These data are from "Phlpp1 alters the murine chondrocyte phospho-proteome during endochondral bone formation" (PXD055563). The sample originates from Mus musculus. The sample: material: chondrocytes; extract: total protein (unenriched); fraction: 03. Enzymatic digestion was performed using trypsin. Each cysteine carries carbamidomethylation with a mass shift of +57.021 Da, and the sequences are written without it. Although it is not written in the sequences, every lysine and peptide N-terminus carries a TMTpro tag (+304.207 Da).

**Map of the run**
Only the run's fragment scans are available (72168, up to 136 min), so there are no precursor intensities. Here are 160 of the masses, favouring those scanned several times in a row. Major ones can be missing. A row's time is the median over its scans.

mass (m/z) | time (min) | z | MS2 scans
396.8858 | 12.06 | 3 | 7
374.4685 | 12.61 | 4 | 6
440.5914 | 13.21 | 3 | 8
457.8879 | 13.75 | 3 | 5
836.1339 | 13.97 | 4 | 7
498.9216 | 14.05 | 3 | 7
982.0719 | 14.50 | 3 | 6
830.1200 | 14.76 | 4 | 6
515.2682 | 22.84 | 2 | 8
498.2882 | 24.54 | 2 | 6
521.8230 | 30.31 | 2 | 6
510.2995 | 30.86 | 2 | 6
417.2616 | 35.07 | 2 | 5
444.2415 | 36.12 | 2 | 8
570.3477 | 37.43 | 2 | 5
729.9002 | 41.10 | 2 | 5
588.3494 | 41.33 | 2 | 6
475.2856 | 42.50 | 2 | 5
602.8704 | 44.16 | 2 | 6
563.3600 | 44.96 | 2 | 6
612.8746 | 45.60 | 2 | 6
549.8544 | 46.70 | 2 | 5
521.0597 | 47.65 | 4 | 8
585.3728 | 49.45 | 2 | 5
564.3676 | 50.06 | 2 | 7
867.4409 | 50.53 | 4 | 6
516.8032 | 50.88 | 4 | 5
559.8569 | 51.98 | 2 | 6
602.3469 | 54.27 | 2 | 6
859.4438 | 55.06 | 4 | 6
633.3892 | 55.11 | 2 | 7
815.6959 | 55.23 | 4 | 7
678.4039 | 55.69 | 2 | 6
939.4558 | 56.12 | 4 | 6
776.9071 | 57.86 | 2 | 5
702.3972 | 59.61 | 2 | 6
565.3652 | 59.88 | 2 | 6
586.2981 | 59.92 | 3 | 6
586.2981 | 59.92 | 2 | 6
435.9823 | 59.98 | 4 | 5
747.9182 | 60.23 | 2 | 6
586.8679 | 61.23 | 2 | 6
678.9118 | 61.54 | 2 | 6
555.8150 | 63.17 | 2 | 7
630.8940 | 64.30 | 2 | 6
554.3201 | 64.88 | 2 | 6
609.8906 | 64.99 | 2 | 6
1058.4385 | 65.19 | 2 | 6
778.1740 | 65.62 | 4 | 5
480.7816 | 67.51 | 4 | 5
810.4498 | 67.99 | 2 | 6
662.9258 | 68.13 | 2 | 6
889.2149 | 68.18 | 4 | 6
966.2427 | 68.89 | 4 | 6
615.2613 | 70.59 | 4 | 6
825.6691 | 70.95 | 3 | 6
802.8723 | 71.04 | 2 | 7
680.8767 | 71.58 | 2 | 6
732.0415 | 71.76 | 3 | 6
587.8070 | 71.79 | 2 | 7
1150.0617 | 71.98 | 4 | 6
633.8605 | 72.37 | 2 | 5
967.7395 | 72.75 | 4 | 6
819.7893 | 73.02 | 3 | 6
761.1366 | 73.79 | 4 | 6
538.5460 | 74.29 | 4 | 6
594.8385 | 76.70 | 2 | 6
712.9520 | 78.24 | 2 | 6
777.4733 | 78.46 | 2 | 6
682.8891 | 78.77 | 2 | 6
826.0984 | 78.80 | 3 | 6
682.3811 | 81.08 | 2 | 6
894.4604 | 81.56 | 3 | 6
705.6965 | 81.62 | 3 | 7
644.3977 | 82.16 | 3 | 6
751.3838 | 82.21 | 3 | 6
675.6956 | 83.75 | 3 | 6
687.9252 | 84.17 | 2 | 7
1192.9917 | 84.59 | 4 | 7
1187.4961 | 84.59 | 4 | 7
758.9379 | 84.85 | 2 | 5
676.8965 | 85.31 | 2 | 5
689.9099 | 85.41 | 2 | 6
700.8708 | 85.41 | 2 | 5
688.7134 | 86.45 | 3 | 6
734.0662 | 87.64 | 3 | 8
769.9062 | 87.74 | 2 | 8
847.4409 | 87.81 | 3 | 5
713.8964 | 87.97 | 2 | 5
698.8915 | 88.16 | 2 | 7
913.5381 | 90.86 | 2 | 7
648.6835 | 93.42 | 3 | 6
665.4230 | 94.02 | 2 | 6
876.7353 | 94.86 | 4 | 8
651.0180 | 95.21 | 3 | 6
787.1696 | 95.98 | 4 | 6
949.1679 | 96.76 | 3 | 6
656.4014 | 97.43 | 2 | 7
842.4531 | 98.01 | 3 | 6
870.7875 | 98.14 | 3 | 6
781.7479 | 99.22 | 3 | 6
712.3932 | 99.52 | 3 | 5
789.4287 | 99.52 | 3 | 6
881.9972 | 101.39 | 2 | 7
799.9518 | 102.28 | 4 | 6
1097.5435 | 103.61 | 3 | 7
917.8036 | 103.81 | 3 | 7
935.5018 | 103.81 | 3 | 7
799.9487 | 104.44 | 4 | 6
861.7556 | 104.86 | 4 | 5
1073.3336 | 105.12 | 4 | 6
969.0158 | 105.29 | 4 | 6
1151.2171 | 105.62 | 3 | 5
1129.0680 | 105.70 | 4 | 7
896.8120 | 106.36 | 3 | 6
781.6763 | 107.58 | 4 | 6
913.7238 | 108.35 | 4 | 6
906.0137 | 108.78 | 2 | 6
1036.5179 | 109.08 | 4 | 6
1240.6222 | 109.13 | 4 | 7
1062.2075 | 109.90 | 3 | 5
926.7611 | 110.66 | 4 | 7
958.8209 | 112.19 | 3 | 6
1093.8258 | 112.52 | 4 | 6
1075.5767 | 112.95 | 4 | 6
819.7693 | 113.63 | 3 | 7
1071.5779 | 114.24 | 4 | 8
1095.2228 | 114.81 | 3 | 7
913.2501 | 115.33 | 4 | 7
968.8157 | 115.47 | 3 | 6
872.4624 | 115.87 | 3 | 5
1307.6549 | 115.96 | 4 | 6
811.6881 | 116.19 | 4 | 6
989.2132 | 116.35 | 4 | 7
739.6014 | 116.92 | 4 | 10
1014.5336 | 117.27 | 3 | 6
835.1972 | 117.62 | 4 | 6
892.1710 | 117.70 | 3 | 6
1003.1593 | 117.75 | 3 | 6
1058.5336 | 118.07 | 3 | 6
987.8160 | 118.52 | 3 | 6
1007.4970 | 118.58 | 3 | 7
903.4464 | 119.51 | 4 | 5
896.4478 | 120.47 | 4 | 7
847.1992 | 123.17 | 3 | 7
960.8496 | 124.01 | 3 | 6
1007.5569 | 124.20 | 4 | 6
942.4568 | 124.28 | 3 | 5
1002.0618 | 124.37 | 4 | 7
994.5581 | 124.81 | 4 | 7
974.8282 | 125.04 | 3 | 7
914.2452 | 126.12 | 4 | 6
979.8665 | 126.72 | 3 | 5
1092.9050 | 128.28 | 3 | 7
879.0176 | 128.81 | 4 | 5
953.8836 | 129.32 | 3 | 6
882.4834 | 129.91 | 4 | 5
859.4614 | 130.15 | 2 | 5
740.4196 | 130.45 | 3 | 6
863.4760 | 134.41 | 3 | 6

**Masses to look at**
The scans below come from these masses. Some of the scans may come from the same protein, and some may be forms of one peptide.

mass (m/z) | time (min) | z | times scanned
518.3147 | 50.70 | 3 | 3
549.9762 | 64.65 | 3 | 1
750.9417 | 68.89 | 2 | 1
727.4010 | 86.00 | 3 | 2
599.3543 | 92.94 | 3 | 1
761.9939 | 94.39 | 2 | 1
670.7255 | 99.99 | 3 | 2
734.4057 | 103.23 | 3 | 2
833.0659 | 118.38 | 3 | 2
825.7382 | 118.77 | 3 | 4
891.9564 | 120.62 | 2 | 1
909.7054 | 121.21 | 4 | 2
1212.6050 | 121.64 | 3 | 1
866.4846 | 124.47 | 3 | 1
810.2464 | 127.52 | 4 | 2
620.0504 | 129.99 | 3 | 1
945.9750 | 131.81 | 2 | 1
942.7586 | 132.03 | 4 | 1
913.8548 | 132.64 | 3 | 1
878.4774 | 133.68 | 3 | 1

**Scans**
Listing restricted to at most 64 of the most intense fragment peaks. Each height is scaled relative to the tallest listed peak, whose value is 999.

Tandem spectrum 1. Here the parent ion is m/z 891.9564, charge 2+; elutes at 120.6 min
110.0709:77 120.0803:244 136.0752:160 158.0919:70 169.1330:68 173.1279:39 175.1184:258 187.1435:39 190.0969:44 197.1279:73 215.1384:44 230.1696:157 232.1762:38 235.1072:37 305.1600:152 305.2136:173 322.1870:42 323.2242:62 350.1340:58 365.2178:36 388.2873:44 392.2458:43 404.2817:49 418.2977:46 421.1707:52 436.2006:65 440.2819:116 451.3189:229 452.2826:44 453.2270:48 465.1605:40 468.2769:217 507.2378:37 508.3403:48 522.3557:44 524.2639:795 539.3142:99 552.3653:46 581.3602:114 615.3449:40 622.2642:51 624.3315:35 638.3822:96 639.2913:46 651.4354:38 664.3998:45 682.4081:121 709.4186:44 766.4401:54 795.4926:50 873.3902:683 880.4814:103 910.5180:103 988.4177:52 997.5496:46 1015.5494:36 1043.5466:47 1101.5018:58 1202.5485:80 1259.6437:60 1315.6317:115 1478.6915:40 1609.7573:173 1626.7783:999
Candidates:
1) YLTLDSFDAMFR	confident, 99%
Ions assigned: {"y1 +R": 175.1184, "y2 +F": 322.1870, "y3 +M": 453.2270, "y4 +A": 524.2639, "y5 +D": 639.2913, "y7 +SF": 873.3902, "y8 +D": 988.4177, "y9 +L": 1101.5018, "y10 +T": 1202.5485, "y11 +L": 1315.6317, "b1 +Y": 468.2769, "b2 +L": 581.3602, "b3 +T": 682.4081, "b4 +L": 795.4926, "b5 +D": 910.5180, "b6 +S": 997.5496, "b8 +FD": 1259.6437, "y1-NH3": 158.0919, "y2-NH3": 305.1600, "y3-NH3": 436.2006, "y4-NH3": 507.2378, "y5-NH3": 622.2642, "b3-H2O": 664.3998, "a1": 440.2819, "internal LT-CO": 187.1435, "internal LT-H2O": 197.1279, "internal LT": 215.1384, "internal SF": 235.1072, "internal DSF": 350.1340, "internal SFDA": 421.1707, "internal DSFD": 465.1605, "imm. F": 120.0803, "imm. Y": 136.0752, "intact tag": 305.2136}

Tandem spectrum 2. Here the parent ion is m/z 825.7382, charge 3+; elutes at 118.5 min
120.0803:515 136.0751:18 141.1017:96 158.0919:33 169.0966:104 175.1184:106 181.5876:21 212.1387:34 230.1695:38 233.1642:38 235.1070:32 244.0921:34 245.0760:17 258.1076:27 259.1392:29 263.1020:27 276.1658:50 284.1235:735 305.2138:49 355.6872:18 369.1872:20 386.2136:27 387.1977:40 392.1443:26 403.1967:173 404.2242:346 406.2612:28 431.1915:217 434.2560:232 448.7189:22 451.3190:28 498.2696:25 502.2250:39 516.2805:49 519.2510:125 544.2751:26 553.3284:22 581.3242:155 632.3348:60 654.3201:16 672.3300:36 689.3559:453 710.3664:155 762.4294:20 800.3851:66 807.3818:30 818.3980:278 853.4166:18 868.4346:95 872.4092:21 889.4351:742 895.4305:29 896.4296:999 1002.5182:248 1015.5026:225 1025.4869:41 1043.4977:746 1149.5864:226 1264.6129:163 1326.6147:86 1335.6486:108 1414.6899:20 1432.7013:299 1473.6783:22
Candidates:
1) EFEDAFPADFIAEGIDQTR	confident, 99%
Ions assigned: {"y1 +R": 175.1184, "y2 +T": 276.1658, "y3 +Q": 404.2242, "y4 +D": 519.2510, "y5 +I": 632.3348, "y6 +G": 689.3559, "y7 +E": 818.3980, "y8 +A": 889.4351, "y9 +I": 1002.5182, "y10 +F": 1149.5864, "y11 +D": 1264.6129, "y12 +A": 1335.6486, "y13 +P": 1432.7013, "b1 +E": 434.2560, "b2 +F": 581.3242, "b3 +E": 710.3664, "b5 +DA": 896.4296, "b6 +F": 1043.4977, "b9 +PAD": 1326.6147, "b10 +F": 1473.6783, "y1-NH3": 158.0919, "y2-NH3": 259.1392, "y3-H2O": 386.2136, "y3-NH3": 387.1977, "y4-NH3": 502.2250, "y6-NH3": 672.3300, "y7-H2O": 800.3851, "y8-NH3": 872.4092, "y13-H2O": 1414.6899, "b4-H2O": 807.3818, "b6-H2O": 1025.4869, "a1": 406.2612, "a2": 553.3284, "a5": 868.4346, "a6": 1015.5026, "internal PA-CO": 141.1017, "internal PA": 169.0966, "internal DF-CO": 235.1070, "internal DQ": 244.0921, "internal ED": 245.0760, "internal AEG": 258.1076, "internal DF": 263.1020, "internal PAD": 284.1235, "internal FED": 392.1443, "internal DAFP": 431.1915, "internal PADFI": 544.2751, "imm. F": 120.0803, "intact tag": 305.2138}

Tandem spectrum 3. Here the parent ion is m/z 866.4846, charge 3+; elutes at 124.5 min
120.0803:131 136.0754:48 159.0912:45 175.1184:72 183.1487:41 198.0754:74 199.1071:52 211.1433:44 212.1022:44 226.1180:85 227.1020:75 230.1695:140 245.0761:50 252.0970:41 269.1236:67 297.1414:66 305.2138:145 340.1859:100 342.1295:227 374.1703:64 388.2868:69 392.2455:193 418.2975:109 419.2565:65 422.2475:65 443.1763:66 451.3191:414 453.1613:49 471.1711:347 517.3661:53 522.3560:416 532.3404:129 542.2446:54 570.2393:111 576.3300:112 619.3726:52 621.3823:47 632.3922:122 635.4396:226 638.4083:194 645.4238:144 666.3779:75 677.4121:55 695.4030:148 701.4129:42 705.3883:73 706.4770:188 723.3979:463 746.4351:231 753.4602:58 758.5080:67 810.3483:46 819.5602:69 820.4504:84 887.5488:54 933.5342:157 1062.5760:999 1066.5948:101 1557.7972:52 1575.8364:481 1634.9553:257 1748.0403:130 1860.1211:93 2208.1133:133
Candidates:
1) SPSFPLEPEDEVFLAIAK	confident, 99%
Ions assigned: {"y1 +K": 451.3191, "y2 +A": 522.3560, "y3 +I": 635.4396, "y4 +A": 706.4770, "y5 +L": 819.5602, "b1 +S": 392.2455, "b3 +PS": 576.3300, "b4 +F": 723.3979, "b5 +P": 820.4504, "b6 +L": 933.5342, "b7 +E": 1062.5760, "b4-H2O": 705.3883, "a4": 695.4030, "internal PL-CO": 183.1487, "internal EP-CO": 199.1071, "internal PL": 211.1433, "internal EP": 227.1020, "internal ED": 245.0761, "internal PLE": 340.1859, "internal PED": 342.1295, "internal EPED": 471.1711, "internal PEDEV": 570.2393, "imm. F": 120.0803, "intact tag": 305.2138}
Probably co-isolated: LVDNPQVSVPFELQWMLIHCDPLRPR (4+, m/z 866.71): y1 175.1184, b2 517.3661, b3 632.3922, y5 638.4083, b4 746.4351, y17 2208.1133

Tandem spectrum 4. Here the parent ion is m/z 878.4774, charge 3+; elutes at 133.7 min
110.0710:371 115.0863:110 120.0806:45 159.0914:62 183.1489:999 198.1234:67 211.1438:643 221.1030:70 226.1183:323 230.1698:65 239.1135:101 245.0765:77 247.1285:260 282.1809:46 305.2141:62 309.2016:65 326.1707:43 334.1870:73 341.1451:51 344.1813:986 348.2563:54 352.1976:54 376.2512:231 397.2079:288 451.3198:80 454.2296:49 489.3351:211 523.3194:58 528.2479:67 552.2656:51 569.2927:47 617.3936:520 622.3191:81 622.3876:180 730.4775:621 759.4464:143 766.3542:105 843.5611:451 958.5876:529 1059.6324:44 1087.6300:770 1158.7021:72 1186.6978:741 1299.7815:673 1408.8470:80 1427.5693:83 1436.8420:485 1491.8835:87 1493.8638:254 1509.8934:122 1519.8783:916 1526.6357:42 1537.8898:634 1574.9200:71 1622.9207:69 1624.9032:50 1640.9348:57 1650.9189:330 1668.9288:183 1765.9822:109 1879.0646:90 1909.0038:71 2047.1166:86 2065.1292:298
Candidates:
1) ALQLLDEVLHTMPIADPQPLD	confident, 99%
Ions assigned: {"y2 +LD": 247.1285, "y3 +P": 344.1813, "y5 +PQ": 569.2927, "b1 +A": 376.2512, "b2 +L": 489.3351, "b3 +Q": 617.3936, "b4 +L": 730.4775, "b5 +L": 843.5611, "b6 +D": 958.5876, "b7 +E": 1087.6300, "b8 +V": 1186.6978, "b9 +L": 1299.7815, "b10 +H": 1436.8420, "b11 +T": 1537.8898, "b12 +M": 1668.9288, "b13 +P": 1765.9822, "b14 +I": 1879.0646, "b16 +AD": 2065.1292, "y3-H2O": 326.1707, "y4-H2O": 454.2296, "y5-NH3": 552.2656, "b11-H2O": 1519.8783, "b12-H2O": 1650.9189, "b16-H2O": 2047.1166, "a1": 348.2563, "a7": 1059.6324, "a8": 1158.7021, "a10": 1408.8470, "a11": 1509.8934, "a12": 1640.9348, "internal PI-CO": 183.1489, "internal PQ-CO": 198.1234, "internal PI": 211.1438, "internal HT-H2O": 221.1030, "internal PQ": 226.1183, "internal HT": 239.1135, "internal DE": 245.0765, "internal PIA": 282.1809, "internal LHT-H2O": 334.1870, "internal DPQ": 341.1451, "internal LHT": 352.1976, "internal PIAD": 397.2079, "internal PIADPQ": 622.3191, "imm. H": 110.0710, "intact tag": 305.2141}

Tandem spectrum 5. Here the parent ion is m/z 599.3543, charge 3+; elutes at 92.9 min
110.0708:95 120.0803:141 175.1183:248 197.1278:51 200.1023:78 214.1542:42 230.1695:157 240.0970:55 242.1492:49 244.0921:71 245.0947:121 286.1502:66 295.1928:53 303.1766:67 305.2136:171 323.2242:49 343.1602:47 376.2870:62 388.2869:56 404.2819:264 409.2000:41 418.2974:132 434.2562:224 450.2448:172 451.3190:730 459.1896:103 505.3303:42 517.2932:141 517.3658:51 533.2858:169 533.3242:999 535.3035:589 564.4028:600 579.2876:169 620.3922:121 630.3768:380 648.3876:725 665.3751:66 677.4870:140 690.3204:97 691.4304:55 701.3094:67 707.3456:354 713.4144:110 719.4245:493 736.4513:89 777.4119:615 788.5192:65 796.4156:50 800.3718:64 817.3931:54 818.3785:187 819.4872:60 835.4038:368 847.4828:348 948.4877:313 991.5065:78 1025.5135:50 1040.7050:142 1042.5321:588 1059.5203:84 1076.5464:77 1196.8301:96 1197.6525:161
Candidates:
1) VEPM[Oxidation]VDQLLK	confident, 99%
Ions assigned: {"y1 +K": 451.3190, "y2 +L": 564.4028, "y3 +L": 677.4870, "b1 +V": 404.2819, "b2 +E": 533.3242, "b3 +P": 630.3768, "b4 +M[Oxidation]": 777.4119, "b6 +VD": 991.5065, "y4-NH3": 788.5192, "b4-CH4SO": 713.4144, "a1": 376.2870, "a2": 505.3303, "internal VDQ": 343.1602, "internal PM[Oxidation]VD": 459.1896, "intact tag": 305.2136}
Probably co-isolated: ETLAQLQQEFQR (3+, m/z 598.99): y1 175.1183, y2 303.1766, y3 450.2448, b2 535.3035, y4 579.2876, b3 648.3876, y5 707.3456, b4 719.4245, y6 835.4038, b5 847.4828, y7 948.4877, y8 1076.5464

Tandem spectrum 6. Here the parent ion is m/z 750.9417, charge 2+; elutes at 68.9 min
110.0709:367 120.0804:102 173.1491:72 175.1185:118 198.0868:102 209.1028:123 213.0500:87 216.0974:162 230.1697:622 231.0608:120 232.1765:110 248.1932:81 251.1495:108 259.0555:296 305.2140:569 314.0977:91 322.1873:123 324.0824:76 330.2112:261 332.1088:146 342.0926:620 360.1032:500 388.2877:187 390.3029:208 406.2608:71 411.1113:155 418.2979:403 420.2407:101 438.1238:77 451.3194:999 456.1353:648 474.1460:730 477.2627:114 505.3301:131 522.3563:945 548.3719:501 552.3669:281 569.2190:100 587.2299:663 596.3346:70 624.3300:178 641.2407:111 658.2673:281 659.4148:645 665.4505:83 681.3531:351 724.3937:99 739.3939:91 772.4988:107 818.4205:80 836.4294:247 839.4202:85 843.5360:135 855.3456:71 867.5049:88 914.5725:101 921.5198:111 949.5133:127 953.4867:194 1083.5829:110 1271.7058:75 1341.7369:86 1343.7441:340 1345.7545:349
Candidates:
1) LSEDSLTK	confident, 99%
Ions assigned: {"y1 +K": 451.3194, "y2 +T": 552.3669, "y3 +L": 665.4505, "y5 +DS": 867.5049, "y7 +SE": 1083.5829, "b1 +L": 418.2979, "b2 +S": 505.3301, "b5 +EDS": 836.4294, "b6 +L": 949.5133, "b5-H2O": 818.4205, "a1": 390.3029, "a6": 921.5198, "intact tag": 305.2140}

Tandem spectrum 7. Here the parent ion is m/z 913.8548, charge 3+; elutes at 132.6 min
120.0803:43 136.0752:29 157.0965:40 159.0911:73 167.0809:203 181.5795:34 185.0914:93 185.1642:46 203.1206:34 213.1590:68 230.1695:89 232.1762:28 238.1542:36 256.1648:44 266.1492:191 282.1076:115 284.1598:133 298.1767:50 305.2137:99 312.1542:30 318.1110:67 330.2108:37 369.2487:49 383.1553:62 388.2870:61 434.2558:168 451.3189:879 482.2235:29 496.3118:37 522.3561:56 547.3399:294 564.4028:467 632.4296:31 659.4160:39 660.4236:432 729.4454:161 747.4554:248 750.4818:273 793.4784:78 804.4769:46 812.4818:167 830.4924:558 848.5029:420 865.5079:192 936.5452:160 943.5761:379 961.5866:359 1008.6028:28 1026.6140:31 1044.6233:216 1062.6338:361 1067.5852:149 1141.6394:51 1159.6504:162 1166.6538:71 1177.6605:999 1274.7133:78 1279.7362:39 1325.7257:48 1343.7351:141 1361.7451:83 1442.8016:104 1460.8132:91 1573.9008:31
Candidates:
1) ELLSTITDPSVIVMADWLK	confident, 99%
Ions assigned: {"y1 +K": 451.3189, "y2 +L": 564.4028, "y3 +W": 750.4818, "y4 +D": 865.5079, "y5 +A": 936.5452, "y6 +M": 1067.5852, "y7 +V": 1166.6538, "y8 +I": 1279.7362, "b1 +E": 434.2558, "b2 +L": 547.3399, "b3 +L": 660.4236, "b4 +S": 747.4554, "b5 +T": 848.5029, "b6 +I": 961.5866, "b7 +T": 1062.6338, "b8 +D": 1177.6605, "b9 +P": 1274.7133, "b10 +S": 1361.7451, "b11 +V": 1460.8132, "b12 +I": 1573.9008, "b4-H2O": 729.4454, "b5-H2O": 830.4924, "b6-H2O": 943.5761, "b7-H2O": 1044.6233, "b8-H2O": 1159.6504, "b10-H2O": 1343.7351, "b11-H2O": 1442.8016, "a3": 632.4296, "internal PS-CO": 157.0965, "internal PS-H2O": 167.0809, "internal PS": 185.0914, "internal VI-CO": 185.1642, "internal VI": 213.1590, "internal PSV-H2O": 266.1492, "internal PSV": 284.1598, "internal MAD": 318.1110, "internal PSVIV": 496.3118, "imm. W": 159.0911, "intact tag": 305.2137}

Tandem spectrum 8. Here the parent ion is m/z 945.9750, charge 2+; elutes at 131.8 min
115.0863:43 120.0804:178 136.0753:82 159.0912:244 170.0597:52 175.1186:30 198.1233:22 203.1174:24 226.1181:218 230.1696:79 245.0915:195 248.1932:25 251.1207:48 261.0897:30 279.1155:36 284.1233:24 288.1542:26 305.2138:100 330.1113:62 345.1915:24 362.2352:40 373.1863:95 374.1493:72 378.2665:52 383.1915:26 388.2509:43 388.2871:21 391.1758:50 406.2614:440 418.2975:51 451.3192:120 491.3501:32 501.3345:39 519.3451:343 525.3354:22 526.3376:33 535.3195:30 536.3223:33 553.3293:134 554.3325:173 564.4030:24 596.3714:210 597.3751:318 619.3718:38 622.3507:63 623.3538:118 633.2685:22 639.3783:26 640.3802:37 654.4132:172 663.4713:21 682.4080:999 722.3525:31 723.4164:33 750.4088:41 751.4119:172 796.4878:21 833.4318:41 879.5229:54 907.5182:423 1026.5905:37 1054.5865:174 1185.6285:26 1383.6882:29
Candidates:
1) TLYPQFMESVWW	confident, 99%
Ions assigned: {"y2 +WW": 391.1758, "b1 +T": 406.2614, "b2 +L": 519.3451, "b3 +Y": 682.4080, "b5 +PQ": 907.5182, "b6 +F": 1054.5865, "b7 +M": 1185.6285, "b2-H2O": 501.3345, "b9-H2O": 1383.6882, "a1": 378.2665, "a2": 491.3501, "a3": 654.4132, "a5": 879.5229, "a6": 1026.5905, "internal PQ-CO": 198.1233, "internal PQ": 226.1181, "internal FM-CO": 251.1207, "internal ME": 261.0897, "internal FM": 279.1155, "internal PQF": 373.1863, "internal PQFME": 633.2685, "imm. F": 120.0804, "imm. Y": 136.0753, "imm. W": 159.0912, "intact tag": 305.2138}

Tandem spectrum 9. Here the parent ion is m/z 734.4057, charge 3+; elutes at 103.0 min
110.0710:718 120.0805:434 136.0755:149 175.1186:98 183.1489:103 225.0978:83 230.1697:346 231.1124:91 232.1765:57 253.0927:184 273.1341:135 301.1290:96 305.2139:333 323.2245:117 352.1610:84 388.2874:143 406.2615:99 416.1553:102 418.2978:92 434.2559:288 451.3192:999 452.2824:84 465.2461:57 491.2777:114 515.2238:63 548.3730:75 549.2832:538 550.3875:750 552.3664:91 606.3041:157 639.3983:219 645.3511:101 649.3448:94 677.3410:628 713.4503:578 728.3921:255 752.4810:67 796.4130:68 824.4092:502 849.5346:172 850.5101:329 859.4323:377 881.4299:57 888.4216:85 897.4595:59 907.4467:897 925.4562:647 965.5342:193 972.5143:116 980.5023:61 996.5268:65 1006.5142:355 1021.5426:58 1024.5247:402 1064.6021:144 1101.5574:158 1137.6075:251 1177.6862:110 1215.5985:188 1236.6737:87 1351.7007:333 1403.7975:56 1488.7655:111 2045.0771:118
Candidates:
1) EN[Deamidated]GAFTVLVDHYVK	confident, 99%
Ions assigned: {"y1 +K": 451.3192, "y2 +V": 550.3875, "y3 +Y": 713.4503, "y4 +H": 850.5101, "y5 +D": 965.5342, "y6 +V": 1064.6021, "y7 +L": 1177.6862, "b1 +E": 434.2559, "b2 +N[Deamidated]": 549.2832, "b3 +G": 606.3041, "b4 +A": 677.3410, "b5 +F": 824.4092, "b6 +T": 925.4562, "b7 +V": 1024.5247, "b8 +L": 1137.6075, "b9 +V": 1236.6737, "b10 +D": 1351.7007, "b11 +H": 1488.7655, "b6-H2O": 907.4467, "b7-H2O": 1006.5142, "a1": 406.2615, "a4": 649.3448, "a5": 796.4130, "a6": 897.4595, "a7": 996.5268, "internal DH-CO": 225.0978, "internal DH": 253.0927, "internal HY-CO": 273.1341, "internal HY": 301.1290, "internal VDH": 352.1610, "internal DHY": 416.1553, "internal LVDH": 465.2461, "internal VDHY": 515.2238, "imm. H": 110.0710, "imm. F": 120.0805, "imm. Y": 136.0755, "intact tag": 305.2139}

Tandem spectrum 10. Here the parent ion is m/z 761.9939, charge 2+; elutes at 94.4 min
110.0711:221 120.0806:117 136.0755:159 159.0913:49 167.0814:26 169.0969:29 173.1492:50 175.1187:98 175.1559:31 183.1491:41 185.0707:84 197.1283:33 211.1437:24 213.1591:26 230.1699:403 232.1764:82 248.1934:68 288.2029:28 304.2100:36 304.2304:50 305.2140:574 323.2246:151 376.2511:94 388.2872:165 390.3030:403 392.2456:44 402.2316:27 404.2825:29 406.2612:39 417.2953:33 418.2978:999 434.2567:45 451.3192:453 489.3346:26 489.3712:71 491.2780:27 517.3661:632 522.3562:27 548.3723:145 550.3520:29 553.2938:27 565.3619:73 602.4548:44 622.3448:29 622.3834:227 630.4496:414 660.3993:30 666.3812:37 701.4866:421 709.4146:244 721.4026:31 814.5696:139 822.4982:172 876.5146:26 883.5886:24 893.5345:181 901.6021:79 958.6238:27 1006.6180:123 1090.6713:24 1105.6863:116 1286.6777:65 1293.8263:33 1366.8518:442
Candidates:
1) IVIALSGNK	confident, 99%
Ions assigned: {"y1 +K": 451.3192, "y2 +N": 565.3619, "y3 +G": 622.3834, "y4 +S": 709.4146, "y5 +L": 822.4982, "y6 +A": 893.5345, "y7 +I": 1006.6180, "y8 +V": 1105.6863, "b1 +I": 418.2978, "b2 +V": 517.3661, "b3 +I": 630.4496, "b4 +A": 701.4866, "b5 +L": 814.5696, "b6 +S": 901.6021, "b7 +G": 958.6238, "y6-NH3": 876.5146, "b6-H2O": 883.5886, "a1": 390.3030, "a2": 489.3712, "a3": 602.4548, "internal VI": 213.1591, "intact tag": 305.2140}

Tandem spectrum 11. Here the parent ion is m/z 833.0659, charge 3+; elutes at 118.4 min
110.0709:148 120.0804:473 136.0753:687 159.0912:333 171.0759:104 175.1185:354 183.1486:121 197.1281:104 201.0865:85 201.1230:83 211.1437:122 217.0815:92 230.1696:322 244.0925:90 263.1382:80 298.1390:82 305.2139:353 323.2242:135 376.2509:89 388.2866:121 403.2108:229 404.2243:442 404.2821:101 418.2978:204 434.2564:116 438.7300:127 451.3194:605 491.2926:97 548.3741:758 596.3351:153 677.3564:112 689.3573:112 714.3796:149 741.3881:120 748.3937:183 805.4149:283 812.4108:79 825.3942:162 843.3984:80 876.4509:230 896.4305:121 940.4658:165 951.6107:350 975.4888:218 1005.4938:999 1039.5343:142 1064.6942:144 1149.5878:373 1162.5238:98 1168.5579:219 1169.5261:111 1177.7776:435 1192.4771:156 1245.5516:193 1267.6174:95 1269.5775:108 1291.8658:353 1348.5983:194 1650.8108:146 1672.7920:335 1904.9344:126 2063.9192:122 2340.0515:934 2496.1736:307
Candidates:
1) EFEDAFPADFIAEGIDQTR and a sodium ion in place of a proton (+21.982 Da), position not fixed by the fragments	tentative, 40%
Ions assigned: {"y1 +R": 175.1185, "y3 +QT": 404.2243, "y6 +GID": 689.3573, "y10": 1149.5878, "y15": 1672.7920, "y18 +FED": 2063.9192, "b1 +E": 434.2564, "b4 +FED": 825.3942, "b5 +A": 896.4305, "b9": 1348.5983, "y11-NH3": 1269.5775, "imm. F": 120.0804, "intact tag": 305.2139}

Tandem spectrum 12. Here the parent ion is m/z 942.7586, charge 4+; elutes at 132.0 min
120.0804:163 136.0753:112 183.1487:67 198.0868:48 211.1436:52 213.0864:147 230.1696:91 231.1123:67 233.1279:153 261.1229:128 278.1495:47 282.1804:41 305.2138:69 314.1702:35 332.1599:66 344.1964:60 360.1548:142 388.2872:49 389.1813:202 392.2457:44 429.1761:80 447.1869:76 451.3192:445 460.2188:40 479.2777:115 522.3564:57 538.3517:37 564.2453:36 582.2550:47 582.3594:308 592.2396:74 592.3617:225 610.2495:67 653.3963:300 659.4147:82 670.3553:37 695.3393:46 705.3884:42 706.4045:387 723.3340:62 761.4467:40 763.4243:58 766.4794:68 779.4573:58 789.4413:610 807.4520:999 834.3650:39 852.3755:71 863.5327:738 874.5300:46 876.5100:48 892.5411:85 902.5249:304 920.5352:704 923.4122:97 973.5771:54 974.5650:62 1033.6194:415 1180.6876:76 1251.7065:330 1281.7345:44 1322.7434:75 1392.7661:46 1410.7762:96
Candidates:
1) SSLNTIIFTEPDFSYLEALAPYQPLAMK	confident, 99%
Ions assigned: {"y1 +K": 451.3192, "y2 +M": 582.3594, "y3 +A": 653.3963, "y4 +L": 766.4794, "y5 +P": 863.5327, "y8 +PYQ": 1251.7065, "y9 +A": 1322.7434, "b1 +S": 392.2457, "b2 +S": 479.2777, "b3 +L": 592.3617, "b4 +N": 706.4045, "b5 +T": 807.4520, "b6 +I": 920.5352, "b7 +I": 1033.6194, "b8 +F": 1180.6876, "b9 +T": 1281.7345, "b10 +E": 1410.7762, "y6-NH3": 974.5650, "b5-H2O": 789.4413, "b6-H2O": 902.5249, "b10-H2O": 1392.7661, "a5": 779.4573, "a6": 892.5411, "internal PL-CO": 183.1487, "internal PL": 211.1436, "internal PD": 213.0864, "internal PY-CO": 233.1279, "internal PY": 261.1229, "internal LAP": 282.1804, "internal LEA": 314.1702, "internal APY": 332.1599, "internal PDF": 360.1548, "internal PYQ": 389.1813, "internal PDFS": 447.1869, "internal APYQ": 460.2188, "internal PDFSY": 610.2495, "internal PYQPLA": 670.3553, "internal PDFSYL": 723.3340, "imm. F": 120.0804, "imm. Y": 136.0753, "intact tag": 305.2138}

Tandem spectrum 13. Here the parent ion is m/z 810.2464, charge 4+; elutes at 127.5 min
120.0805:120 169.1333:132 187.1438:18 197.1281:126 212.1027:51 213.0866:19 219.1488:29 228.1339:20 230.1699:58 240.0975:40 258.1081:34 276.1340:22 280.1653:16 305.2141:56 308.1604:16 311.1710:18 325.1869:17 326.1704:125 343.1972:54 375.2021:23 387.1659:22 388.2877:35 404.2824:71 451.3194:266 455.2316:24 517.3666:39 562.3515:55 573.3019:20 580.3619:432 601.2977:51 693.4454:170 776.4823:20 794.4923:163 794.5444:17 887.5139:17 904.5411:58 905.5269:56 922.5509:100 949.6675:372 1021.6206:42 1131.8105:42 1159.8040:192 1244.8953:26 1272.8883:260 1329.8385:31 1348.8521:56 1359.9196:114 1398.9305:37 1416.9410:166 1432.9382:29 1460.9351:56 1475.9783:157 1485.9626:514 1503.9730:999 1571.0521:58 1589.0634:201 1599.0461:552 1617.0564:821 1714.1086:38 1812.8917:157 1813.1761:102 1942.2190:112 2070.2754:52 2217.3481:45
Candidates:
1) VLKPLLSGSIPVEQFVQTLEK	confident, 99%
Ions assigned: {"y1 +K": 451.3194, "y2 +E": 580.3619, "y3 +L": 693.4454, "y4 +T": 794.4923, "y5 +Q": 922.5509, "y6 +V": 1021.6206, "b1 +V": 404.2824, "b2 +L": 517.3666, "b3 +K": 949.6675, "b5 +PL": 1159.8040, "b6 +L": 1272.8883, "b7 +S": 1359.9196, "b8 +G": 1416.9410, "b9 +S": 1503.9730, "b10 +I": 1617.0564, "b11 +P": 1714.1086, "b12 +V": 1813.1761, "b13 +E": 1942.2190, "b14 +Q": 2070.2754, "b15 +F": 2217.3481, "y2-H2O": 562.3515, "y4-H2O": 776.4823, "y5-H2O": 904.5411, "y5-NH3": 905.5269, "b8-H2O": 1398.9305, "b9-H2O": 1485.9626, "b10-H2O": 1599.0461, "a5": 1131.8105, "a6": 1244.8953, "a9": 1475.9783, "a10": 1589.0634, "internal PV-CO": 169.1333, "internal PV": 197.1281, "internal VQ": 228.1339, "internal EQ-H2O": 240.0975, "internal EQ": 258.1081, "internal QF": 276.1340, "internal PVE-H2O": 308.1604, "internal QTL-H2O": 325.1869, "internal PVE": 326.1704, "internal QTL": 343.1972, "internal QFV": 375.2021, "internal PVEQF": 601.2977, "imm. F": 120.0805, "intact tag": 305.2141}

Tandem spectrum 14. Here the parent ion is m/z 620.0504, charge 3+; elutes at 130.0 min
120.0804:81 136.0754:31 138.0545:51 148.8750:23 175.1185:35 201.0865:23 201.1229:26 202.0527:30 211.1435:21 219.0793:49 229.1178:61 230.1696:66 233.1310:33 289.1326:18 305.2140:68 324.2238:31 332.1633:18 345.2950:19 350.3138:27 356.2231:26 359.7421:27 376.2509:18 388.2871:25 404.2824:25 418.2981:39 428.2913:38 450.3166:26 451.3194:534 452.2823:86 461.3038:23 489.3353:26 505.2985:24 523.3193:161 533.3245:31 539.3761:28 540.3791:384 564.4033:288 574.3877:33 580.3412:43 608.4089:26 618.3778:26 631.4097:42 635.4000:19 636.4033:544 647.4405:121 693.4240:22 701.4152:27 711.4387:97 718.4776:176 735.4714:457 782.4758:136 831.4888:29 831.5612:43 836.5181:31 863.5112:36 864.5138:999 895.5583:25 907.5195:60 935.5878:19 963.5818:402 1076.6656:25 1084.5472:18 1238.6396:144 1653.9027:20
Candidates:
1) FALVEVIAM[Oxidation]IK	confident, 99%
Ions assigned: {"y1 +K": 451.3194, "y2 +I": 564.4033, "y3 +M[Oxidation]": 711.4387, "y3++": 356.2231, "y4 +A": 782.4758, "y5 +I": 895.5583, "b1 +F": 452.2823, "b2 +A": 523.3193, "b3 +L": 636.4033, "b4 +V": 735.4714, "b5 +E": 864.5138, "b6 +V": 963.5818, "b7 +I": 1076.6656, "y3-CH4SO": 647.4405, "y3-H2O": 693.4240, "y3-CH4SO++": 324.2238, "y4-CH4SO": 718.4776, "y5-CH4SO": 831.5612, "a3": 608.4089, "a5": 836.5181, "a6": 935.5878, "internal VE-CO": 201.1229, "internal AM[Oxidation]": 219.0793, "internal VE": 229.1178, "internal IAM[Oxidation]": 332.1633, "imm. F": 120.0804, "intact tag": 305.2140}

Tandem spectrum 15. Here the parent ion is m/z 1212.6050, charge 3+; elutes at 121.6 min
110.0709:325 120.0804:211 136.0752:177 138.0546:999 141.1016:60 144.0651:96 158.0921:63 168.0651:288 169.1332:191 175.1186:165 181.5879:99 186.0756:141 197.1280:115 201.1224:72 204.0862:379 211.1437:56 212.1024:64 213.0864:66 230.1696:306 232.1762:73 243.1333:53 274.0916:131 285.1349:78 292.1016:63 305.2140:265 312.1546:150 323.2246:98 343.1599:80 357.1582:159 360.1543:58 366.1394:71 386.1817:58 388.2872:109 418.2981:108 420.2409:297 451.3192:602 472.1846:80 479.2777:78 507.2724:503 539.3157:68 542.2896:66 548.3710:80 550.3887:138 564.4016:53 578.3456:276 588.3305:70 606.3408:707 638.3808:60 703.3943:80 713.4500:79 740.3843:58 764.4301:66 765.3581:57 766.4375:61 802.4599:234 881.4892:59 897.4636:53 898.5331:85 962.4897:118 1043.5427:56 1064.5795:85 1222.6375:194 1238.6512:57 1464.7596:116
Candidates:
1) DSVPVCPVDASGCFTEEVTHFVGQYVK	fairly confident, 90%
Ions assigned: {"y1 +K": 451.3192, "y2 +V": 550.3887, "y3 +Y": 713.4500, "y5 +GQ": 898.5331, "b1 +D": 420.2409, "b2 +S": 507.2724, "b3 +V": 606.3408, "b4 +P": 703.3943, "b5 +V": 802.4599, "b6 +C": 962.4897, "b3-H2O": 588.3305, "a2": 479.2777, "a3": 578.3456, "internal VP-CO": 169.1332, "internal VP": 197.1280, "internal VT": 201.1224, "internal HF": 285.1349, "internal PVD": 312.1546, "internal PVC": 357.1582, "internal THF": 386.1817, "internal CPVD": 472.1846, "imm. H": 110.0709, "imm. F": 120.0804, "imm. Y": 136.0752, "intact tag": 305.2140}

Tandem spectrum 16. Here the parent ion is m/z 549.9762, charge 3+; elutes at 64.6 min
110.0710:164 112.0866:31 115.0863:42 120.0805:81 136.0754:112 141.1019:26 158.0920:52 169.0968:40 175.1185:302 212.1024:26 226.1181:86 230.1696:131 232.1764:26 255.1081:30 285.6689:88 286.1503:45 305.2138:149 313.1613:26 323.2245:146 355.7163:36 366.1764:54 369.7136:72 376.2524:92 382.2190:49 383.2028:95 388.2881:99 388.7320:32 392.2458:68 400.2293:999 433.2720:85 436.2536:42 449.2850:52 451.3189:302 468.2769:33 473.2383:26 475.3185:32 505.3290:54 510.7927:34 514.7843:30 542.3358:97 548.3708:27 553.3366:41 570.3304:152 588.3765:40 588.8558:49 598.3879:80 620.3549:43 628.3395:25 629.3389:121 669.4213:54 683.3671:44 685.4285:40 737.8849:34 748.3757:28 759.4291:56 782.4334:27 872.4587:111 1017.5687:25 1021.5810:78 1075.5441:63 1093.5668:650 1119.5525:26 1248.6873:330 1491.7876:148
Candidates:
1) SIDRPFIDPQR	confident, 99%
Ions assigned: {"y1 +R": 175.1185, "y3 +PQ": 400.2293, "y5 +ID": 628.3395, "y7 +PF": 872.4587, "y8++ +R": 514.7843, "b1 +S": 392.2458, "b2 +I": 505.3290, "b3 +D": 620.3549, "b4++ +R": 388.7320, "b6++ +PF": 510.7927, "b8 +ID": 1248.6873, "y1-NH3": 158.0920, "y2-NH3": 286.1503, "y3-H2O": 382.2190, "y3-NH3": 383.2028, "b4-NH3": 759.4291, "internal PFID": 473.2383, "imm. R-NH3": 112.0866, "imm. F": 120.0805, "intact tag": 305.2138}

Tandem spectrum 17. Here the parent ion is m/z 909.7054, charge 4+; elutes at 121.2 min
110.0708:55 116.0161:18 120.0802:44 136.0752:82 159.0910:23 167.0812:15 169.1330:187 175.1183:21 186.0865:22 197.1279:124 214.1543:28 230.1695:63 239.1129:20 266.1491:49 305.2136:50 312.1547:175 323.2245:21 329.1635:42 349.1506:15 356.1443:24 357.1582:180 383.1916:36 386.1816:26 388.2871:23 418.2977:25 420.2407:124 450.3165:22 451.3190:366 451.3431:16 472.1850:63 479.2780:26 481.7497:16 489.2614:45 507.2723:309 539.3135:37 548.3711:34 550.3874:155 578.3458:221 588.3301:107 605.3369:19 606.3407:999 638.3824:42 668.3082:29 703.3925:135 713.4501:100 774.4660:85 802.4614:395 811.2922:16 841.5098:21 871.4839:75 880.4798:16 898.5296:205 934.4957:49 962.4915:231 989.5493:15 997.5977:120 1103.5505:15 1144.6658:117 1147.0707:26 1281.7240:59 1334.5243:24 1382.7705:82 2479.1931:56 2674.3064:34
The same neutral mass as scan 15, in a different charge state and at about the same time. Recurring here: that scan's b3, b4, b5, b6, y1, y2, y3 and y5.
Candidates:
1) DSVPVCPVDASGCFTEEVTHFVGQYVK	confident, 99%
Ions assigned: {"y1 +K": 451.3190, "y2 +V": 550.3874, "y3 +Y": 713.4501, "y4 +Q": 841.5098, "y5 +G": 898.5296, "y6 +V": 997.5977, "y7 +F": 1144.6658, "y8 +H": 1281.7240, "y9 +T": 1382.7705, "y21": 2674.3064, "b1 +D": 420.2407, "b2 +S": 507.2723, "b3 +V": 606.3407, "b4 +P": 703.3925, "b5 +V": 802.4614, "b6 +C": 962.4915, "b2-H2O": 489.2614, "b3-H2O": 588.3301, "a2": 479.2780, "a3": 578.3458, "a5": 774.4660, "a6": 934.4957, "internal VP-CO": 169.1330, "internal GQ": 186.0865, "internal VP": 197.1279, "internal TH": 239.1129, "internal PVD": 312.1547, "internal GQY": 349.1506, "internal PVC": 357.1582, "internal PVDA": 383.1916, "internal THF": 386.1816, "internal CPVD": 472.1850, "internal PVCPVD": 668.3082, "imm. H": 110.0708, "imm. F": 120.0802, "imm. Y": 136.0752, "intact tag": 305.2136}

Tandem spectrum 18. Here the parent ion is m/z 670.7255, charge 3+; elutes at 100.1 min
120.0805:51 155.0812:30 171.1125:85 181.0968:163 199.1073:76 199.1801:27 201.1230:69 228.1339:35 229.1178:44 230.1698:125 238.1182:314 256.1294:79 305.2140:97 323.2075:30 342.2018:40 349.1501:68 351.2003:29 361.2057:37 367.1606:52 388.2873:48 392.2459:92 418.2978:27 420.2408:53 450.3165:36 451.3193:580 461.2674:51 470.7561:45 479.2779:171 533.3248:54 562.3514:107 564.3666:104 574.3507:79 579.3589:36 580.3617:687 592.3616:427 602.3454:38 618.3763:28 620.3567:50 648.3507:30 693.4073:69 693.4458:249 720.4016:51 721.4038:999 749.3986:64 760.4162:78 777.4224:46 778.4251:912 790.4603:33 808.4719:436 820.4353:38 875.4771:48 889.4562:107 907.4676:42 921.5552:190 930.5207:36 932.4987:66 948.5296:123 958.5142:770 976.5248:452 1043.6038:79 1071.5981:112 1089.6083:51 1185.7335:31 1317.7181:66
Candidates:
1) SSLEGPTILDIEK	confident, 99%
Ions assigned: {"y1 +K": 451.3193, "y2 +E": 580.3617, "y3 +I": 693.4458, "y4 +D": 808.4719, "y5 +L": 921.5552, "b1 +S": 392.2459, "b2 +S": 479.2779, "b3 +L": 592.3616, "b4 +E": 721.4038, "b5 +G": 778.4251, "b6 +P": 875.4771, "b7 +T": 976.5248, "b8 +I": 1089.6083, "b10 +LD": 1317.7181, "y2-H2O": 562.3514, "y4-H2O": 790.4603, "b2-H2O": 461.2674, "b3-H2O": 574.3507, "b5-H2O": 760.4162, "b7-H2O": 958.5142, "b8-H2O": 1071.5981, "a3": 564.3666, "a4": 693.4073, "a7": 948.5296, "internal GP": 155.0812, "internal PT-CO": 171.1125, "internal PT-H2O": 181.0968, "internal PT": 199.1073, "internal SL": 201.1230, "internal LD": 229.1178, "internal GPT-H2O": 238.1182, "internal GPT": 256.1294, "internal ILD": 342.2018, "intact tag": 305.2140}

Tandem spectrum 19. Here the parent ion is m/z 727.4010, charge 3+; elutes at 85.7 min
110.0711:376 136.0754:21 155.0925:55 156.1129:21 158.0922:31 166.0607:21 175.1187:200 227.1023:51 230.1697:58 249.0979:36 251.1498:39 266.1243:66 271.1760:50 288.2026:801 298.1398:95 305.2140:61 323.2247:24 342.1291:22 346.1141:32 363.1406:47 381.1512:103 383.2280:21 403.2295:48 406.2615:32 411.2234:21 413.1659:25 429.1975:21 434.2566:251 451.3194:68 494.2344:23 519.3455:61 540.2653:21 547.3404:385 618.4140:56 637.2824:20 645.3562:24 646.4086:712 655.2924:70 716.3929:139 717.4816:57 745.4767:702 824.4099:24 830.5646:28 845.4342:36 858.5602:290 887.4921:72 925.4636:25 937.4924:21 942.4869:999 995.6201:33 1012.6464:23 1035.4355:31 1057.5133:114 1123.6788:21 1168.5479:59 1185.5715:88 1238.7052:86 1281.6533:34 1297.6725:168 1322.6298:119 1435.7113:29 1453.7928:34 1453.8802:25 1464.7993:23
Candidates:
1) EIVVIHQDPEALEDIR	confident, 99%
Ions assigned: {"y1 +R": 175.1187, "y2 +I": 288.2026, "y3 +D": 403.2295, "y5 +LE": 645.3562, "y6 +A": 716.3929, "y7 +E": 845.4342, "y8 +P": 942.4869, "y9 +D": 1057.5133, "y10 +Q": 1185.5715, "y11 +H": 1322.6298, "y12 +I": 1435.7113, "b1 +E": 434.2566, "b2 +I": 547.3404, "b3 +V": 646.4086, "b4 +V": 745.4767, "b5 +I": 858.5602, "b6 +H": 995.6201, "b7 +Q": 1123.6788, "b8 +D": 1238.7052, "b10 +PE": 1464.7993, "y1-NH3": 158.0922, "y2-NH3": 271.1760, "y8-NH3": 925.4636, "y10-NH3": 1168.5479, "a1": 406.2615, "a2": 519.3455, "a3": 618.4140, "a4": 717.4816, "a5": 830.5646, "internal PE": 227.1023, "internal IH": 251.1498, "internal HQ": 266.1243, "internal PEA": 298.1398, "internal DPE": 342.1291, "internal HQD": 381.1512, "internal PEAL": 411.2234, "internal DPEA": 413.1659, "internal ALED": 429.1975, "internal IHQD": 494.2344, "internal PEALE": 540.2653, "internal PEALED": 655.2924, "imm. H": 110.0711, "intact tag": 305.2140}

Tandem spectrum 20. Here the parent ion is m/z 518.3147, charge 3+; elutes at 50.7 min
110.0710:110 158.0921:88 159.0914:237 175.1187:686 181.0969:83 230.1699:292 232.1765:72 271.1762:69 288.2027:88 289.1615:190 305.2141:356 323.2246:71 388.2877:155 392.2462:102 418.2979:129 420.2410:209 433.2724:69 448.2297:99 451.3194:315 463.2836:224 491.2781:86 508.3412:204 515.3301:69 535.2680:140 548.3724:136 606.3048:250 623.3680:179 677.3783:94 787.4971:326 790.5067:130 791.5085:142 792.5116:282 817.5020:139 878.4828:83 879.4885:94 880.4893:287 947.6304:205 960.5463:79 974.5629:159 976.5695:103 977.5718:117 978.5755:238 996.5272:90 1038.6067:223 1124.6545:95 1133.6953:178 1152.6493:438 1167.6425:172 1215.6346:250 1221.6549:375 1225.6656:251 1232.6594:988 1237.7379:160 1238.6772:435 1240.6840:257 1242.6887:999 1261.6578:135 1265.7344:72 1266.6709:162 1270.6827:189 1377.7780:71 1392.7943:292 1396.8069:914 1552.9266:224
Candidates:
1) DADKNIIR	confident, 99%
Ions assigned: {"y1 +R": 175.1187, "y2 +I": 288.2027, "y4 +NI": 515.3301, "y5 +K": 947.6304, "y7 +AD": 1133.6953, "b1 +D": 420.2410, "b2 +A": 491.2781, "b3 +D": 606.3048, "b4 +K": 1038.6067, "b5 +N": 1152.6493, "b6 +I": 1265.7344, "y1-NH3": 158.0921, "y2-NH3": 271.1762, "a1": 392.2462, "a2": 463.2836, "a5": 1124.6545, "a6": 1237.7379, "precursor": 1552.9266, "intact tag": 305.2141}

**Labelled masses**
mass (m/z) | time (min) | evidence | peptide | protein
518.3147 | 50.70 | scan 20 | DADKNIIR | Iars1
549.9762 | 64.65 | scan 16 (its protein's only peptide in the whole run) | SIDRPFIDPQR | Vps18 (rests on one peptide)
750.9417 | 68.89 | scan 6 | LSEDSLTK | Stk3
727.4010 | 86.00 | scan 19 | EIVVIHQDPEALEDIR | Iars1
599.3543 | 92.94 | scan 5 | VEPM[Oxidation]VDQLLK | Iars1
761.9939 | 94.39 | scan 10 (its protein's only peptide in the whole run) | IVIALSGNK | Rab5a (rests on one peptide)
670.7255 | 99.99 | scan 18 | SSLEGPTILDIEK | Cyfip1
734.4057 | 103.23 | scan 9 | EN[Deamidated]GAFTVLVDHYVK | Iars1
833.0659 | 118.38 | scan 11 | EFEDAFPADFIAEGIDQTR with a sodium ion in place of a proton (+21.982 Da); the site is not settled (only a guess) | Iars1, if the peptide is right
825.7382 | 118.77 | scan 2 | EFEDAFPADFIAEGIDQTR | Iars1
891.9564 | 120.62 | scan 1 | YLTLDSFDAMFR | Cyfip1
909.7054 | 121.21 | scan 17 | DSVPVCPVDASGCFTEEVTHFVGQYVK | Iars1
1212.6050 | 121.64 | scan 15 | DSVPVCPVDASGCFTEEVTHFVGQYVK | Iars1
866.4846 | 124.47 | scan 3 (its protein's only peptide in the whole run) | SPSFPLEPEDEVFLAIAK | Tbc1d7 (rests on one peptide)
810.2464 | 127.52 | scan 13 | VLKPLLSGSIPVEQFVQTLEK | Ints9
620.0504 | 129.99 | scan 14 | FALVEVIAM[Oxidation]IK | Cyfip1
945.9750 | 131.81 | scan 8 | TLYPQFMESVWW | Iars1
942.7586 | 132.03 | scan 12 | SSLNTIIFTEPDFSYLEALAPYQPLAMK | Ints9
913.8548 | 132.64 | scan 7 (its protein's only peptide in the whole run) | ELLSTITDPSVIVMADWLK | Osbpl8 (rests on one peptide)
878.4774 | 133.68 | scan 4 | ALQLLDEVLHTMPIADPQPLD | Smad4

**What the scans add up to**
- Scans 1, 14 and 18: 3 peptides of Cytoplasmic FMR1-interacting protein 1 (Cyfip1, Q7TMB8). These scans cover residues 449-459, 582-594 and 815-826 of its 1253 residues.
- Scans 2, 5, 8, 9, 15, 17, 19 and 20: 7 peptides of Isoleucine--tRNA ligase, cytoplasmic (Iars1, Q8BU30). These scans cover residues 150-161, 301-314, 345-379, 419-428, 547-565 and 849-864 of its 1262 residues. Scan 11 may belong here too.
- Scans 12 and 13: 2 peptides of Integrator complex subunit 9 (Ints9, Q8K114). These scans cover residues 415-442 and 580-600 of its 658 residues.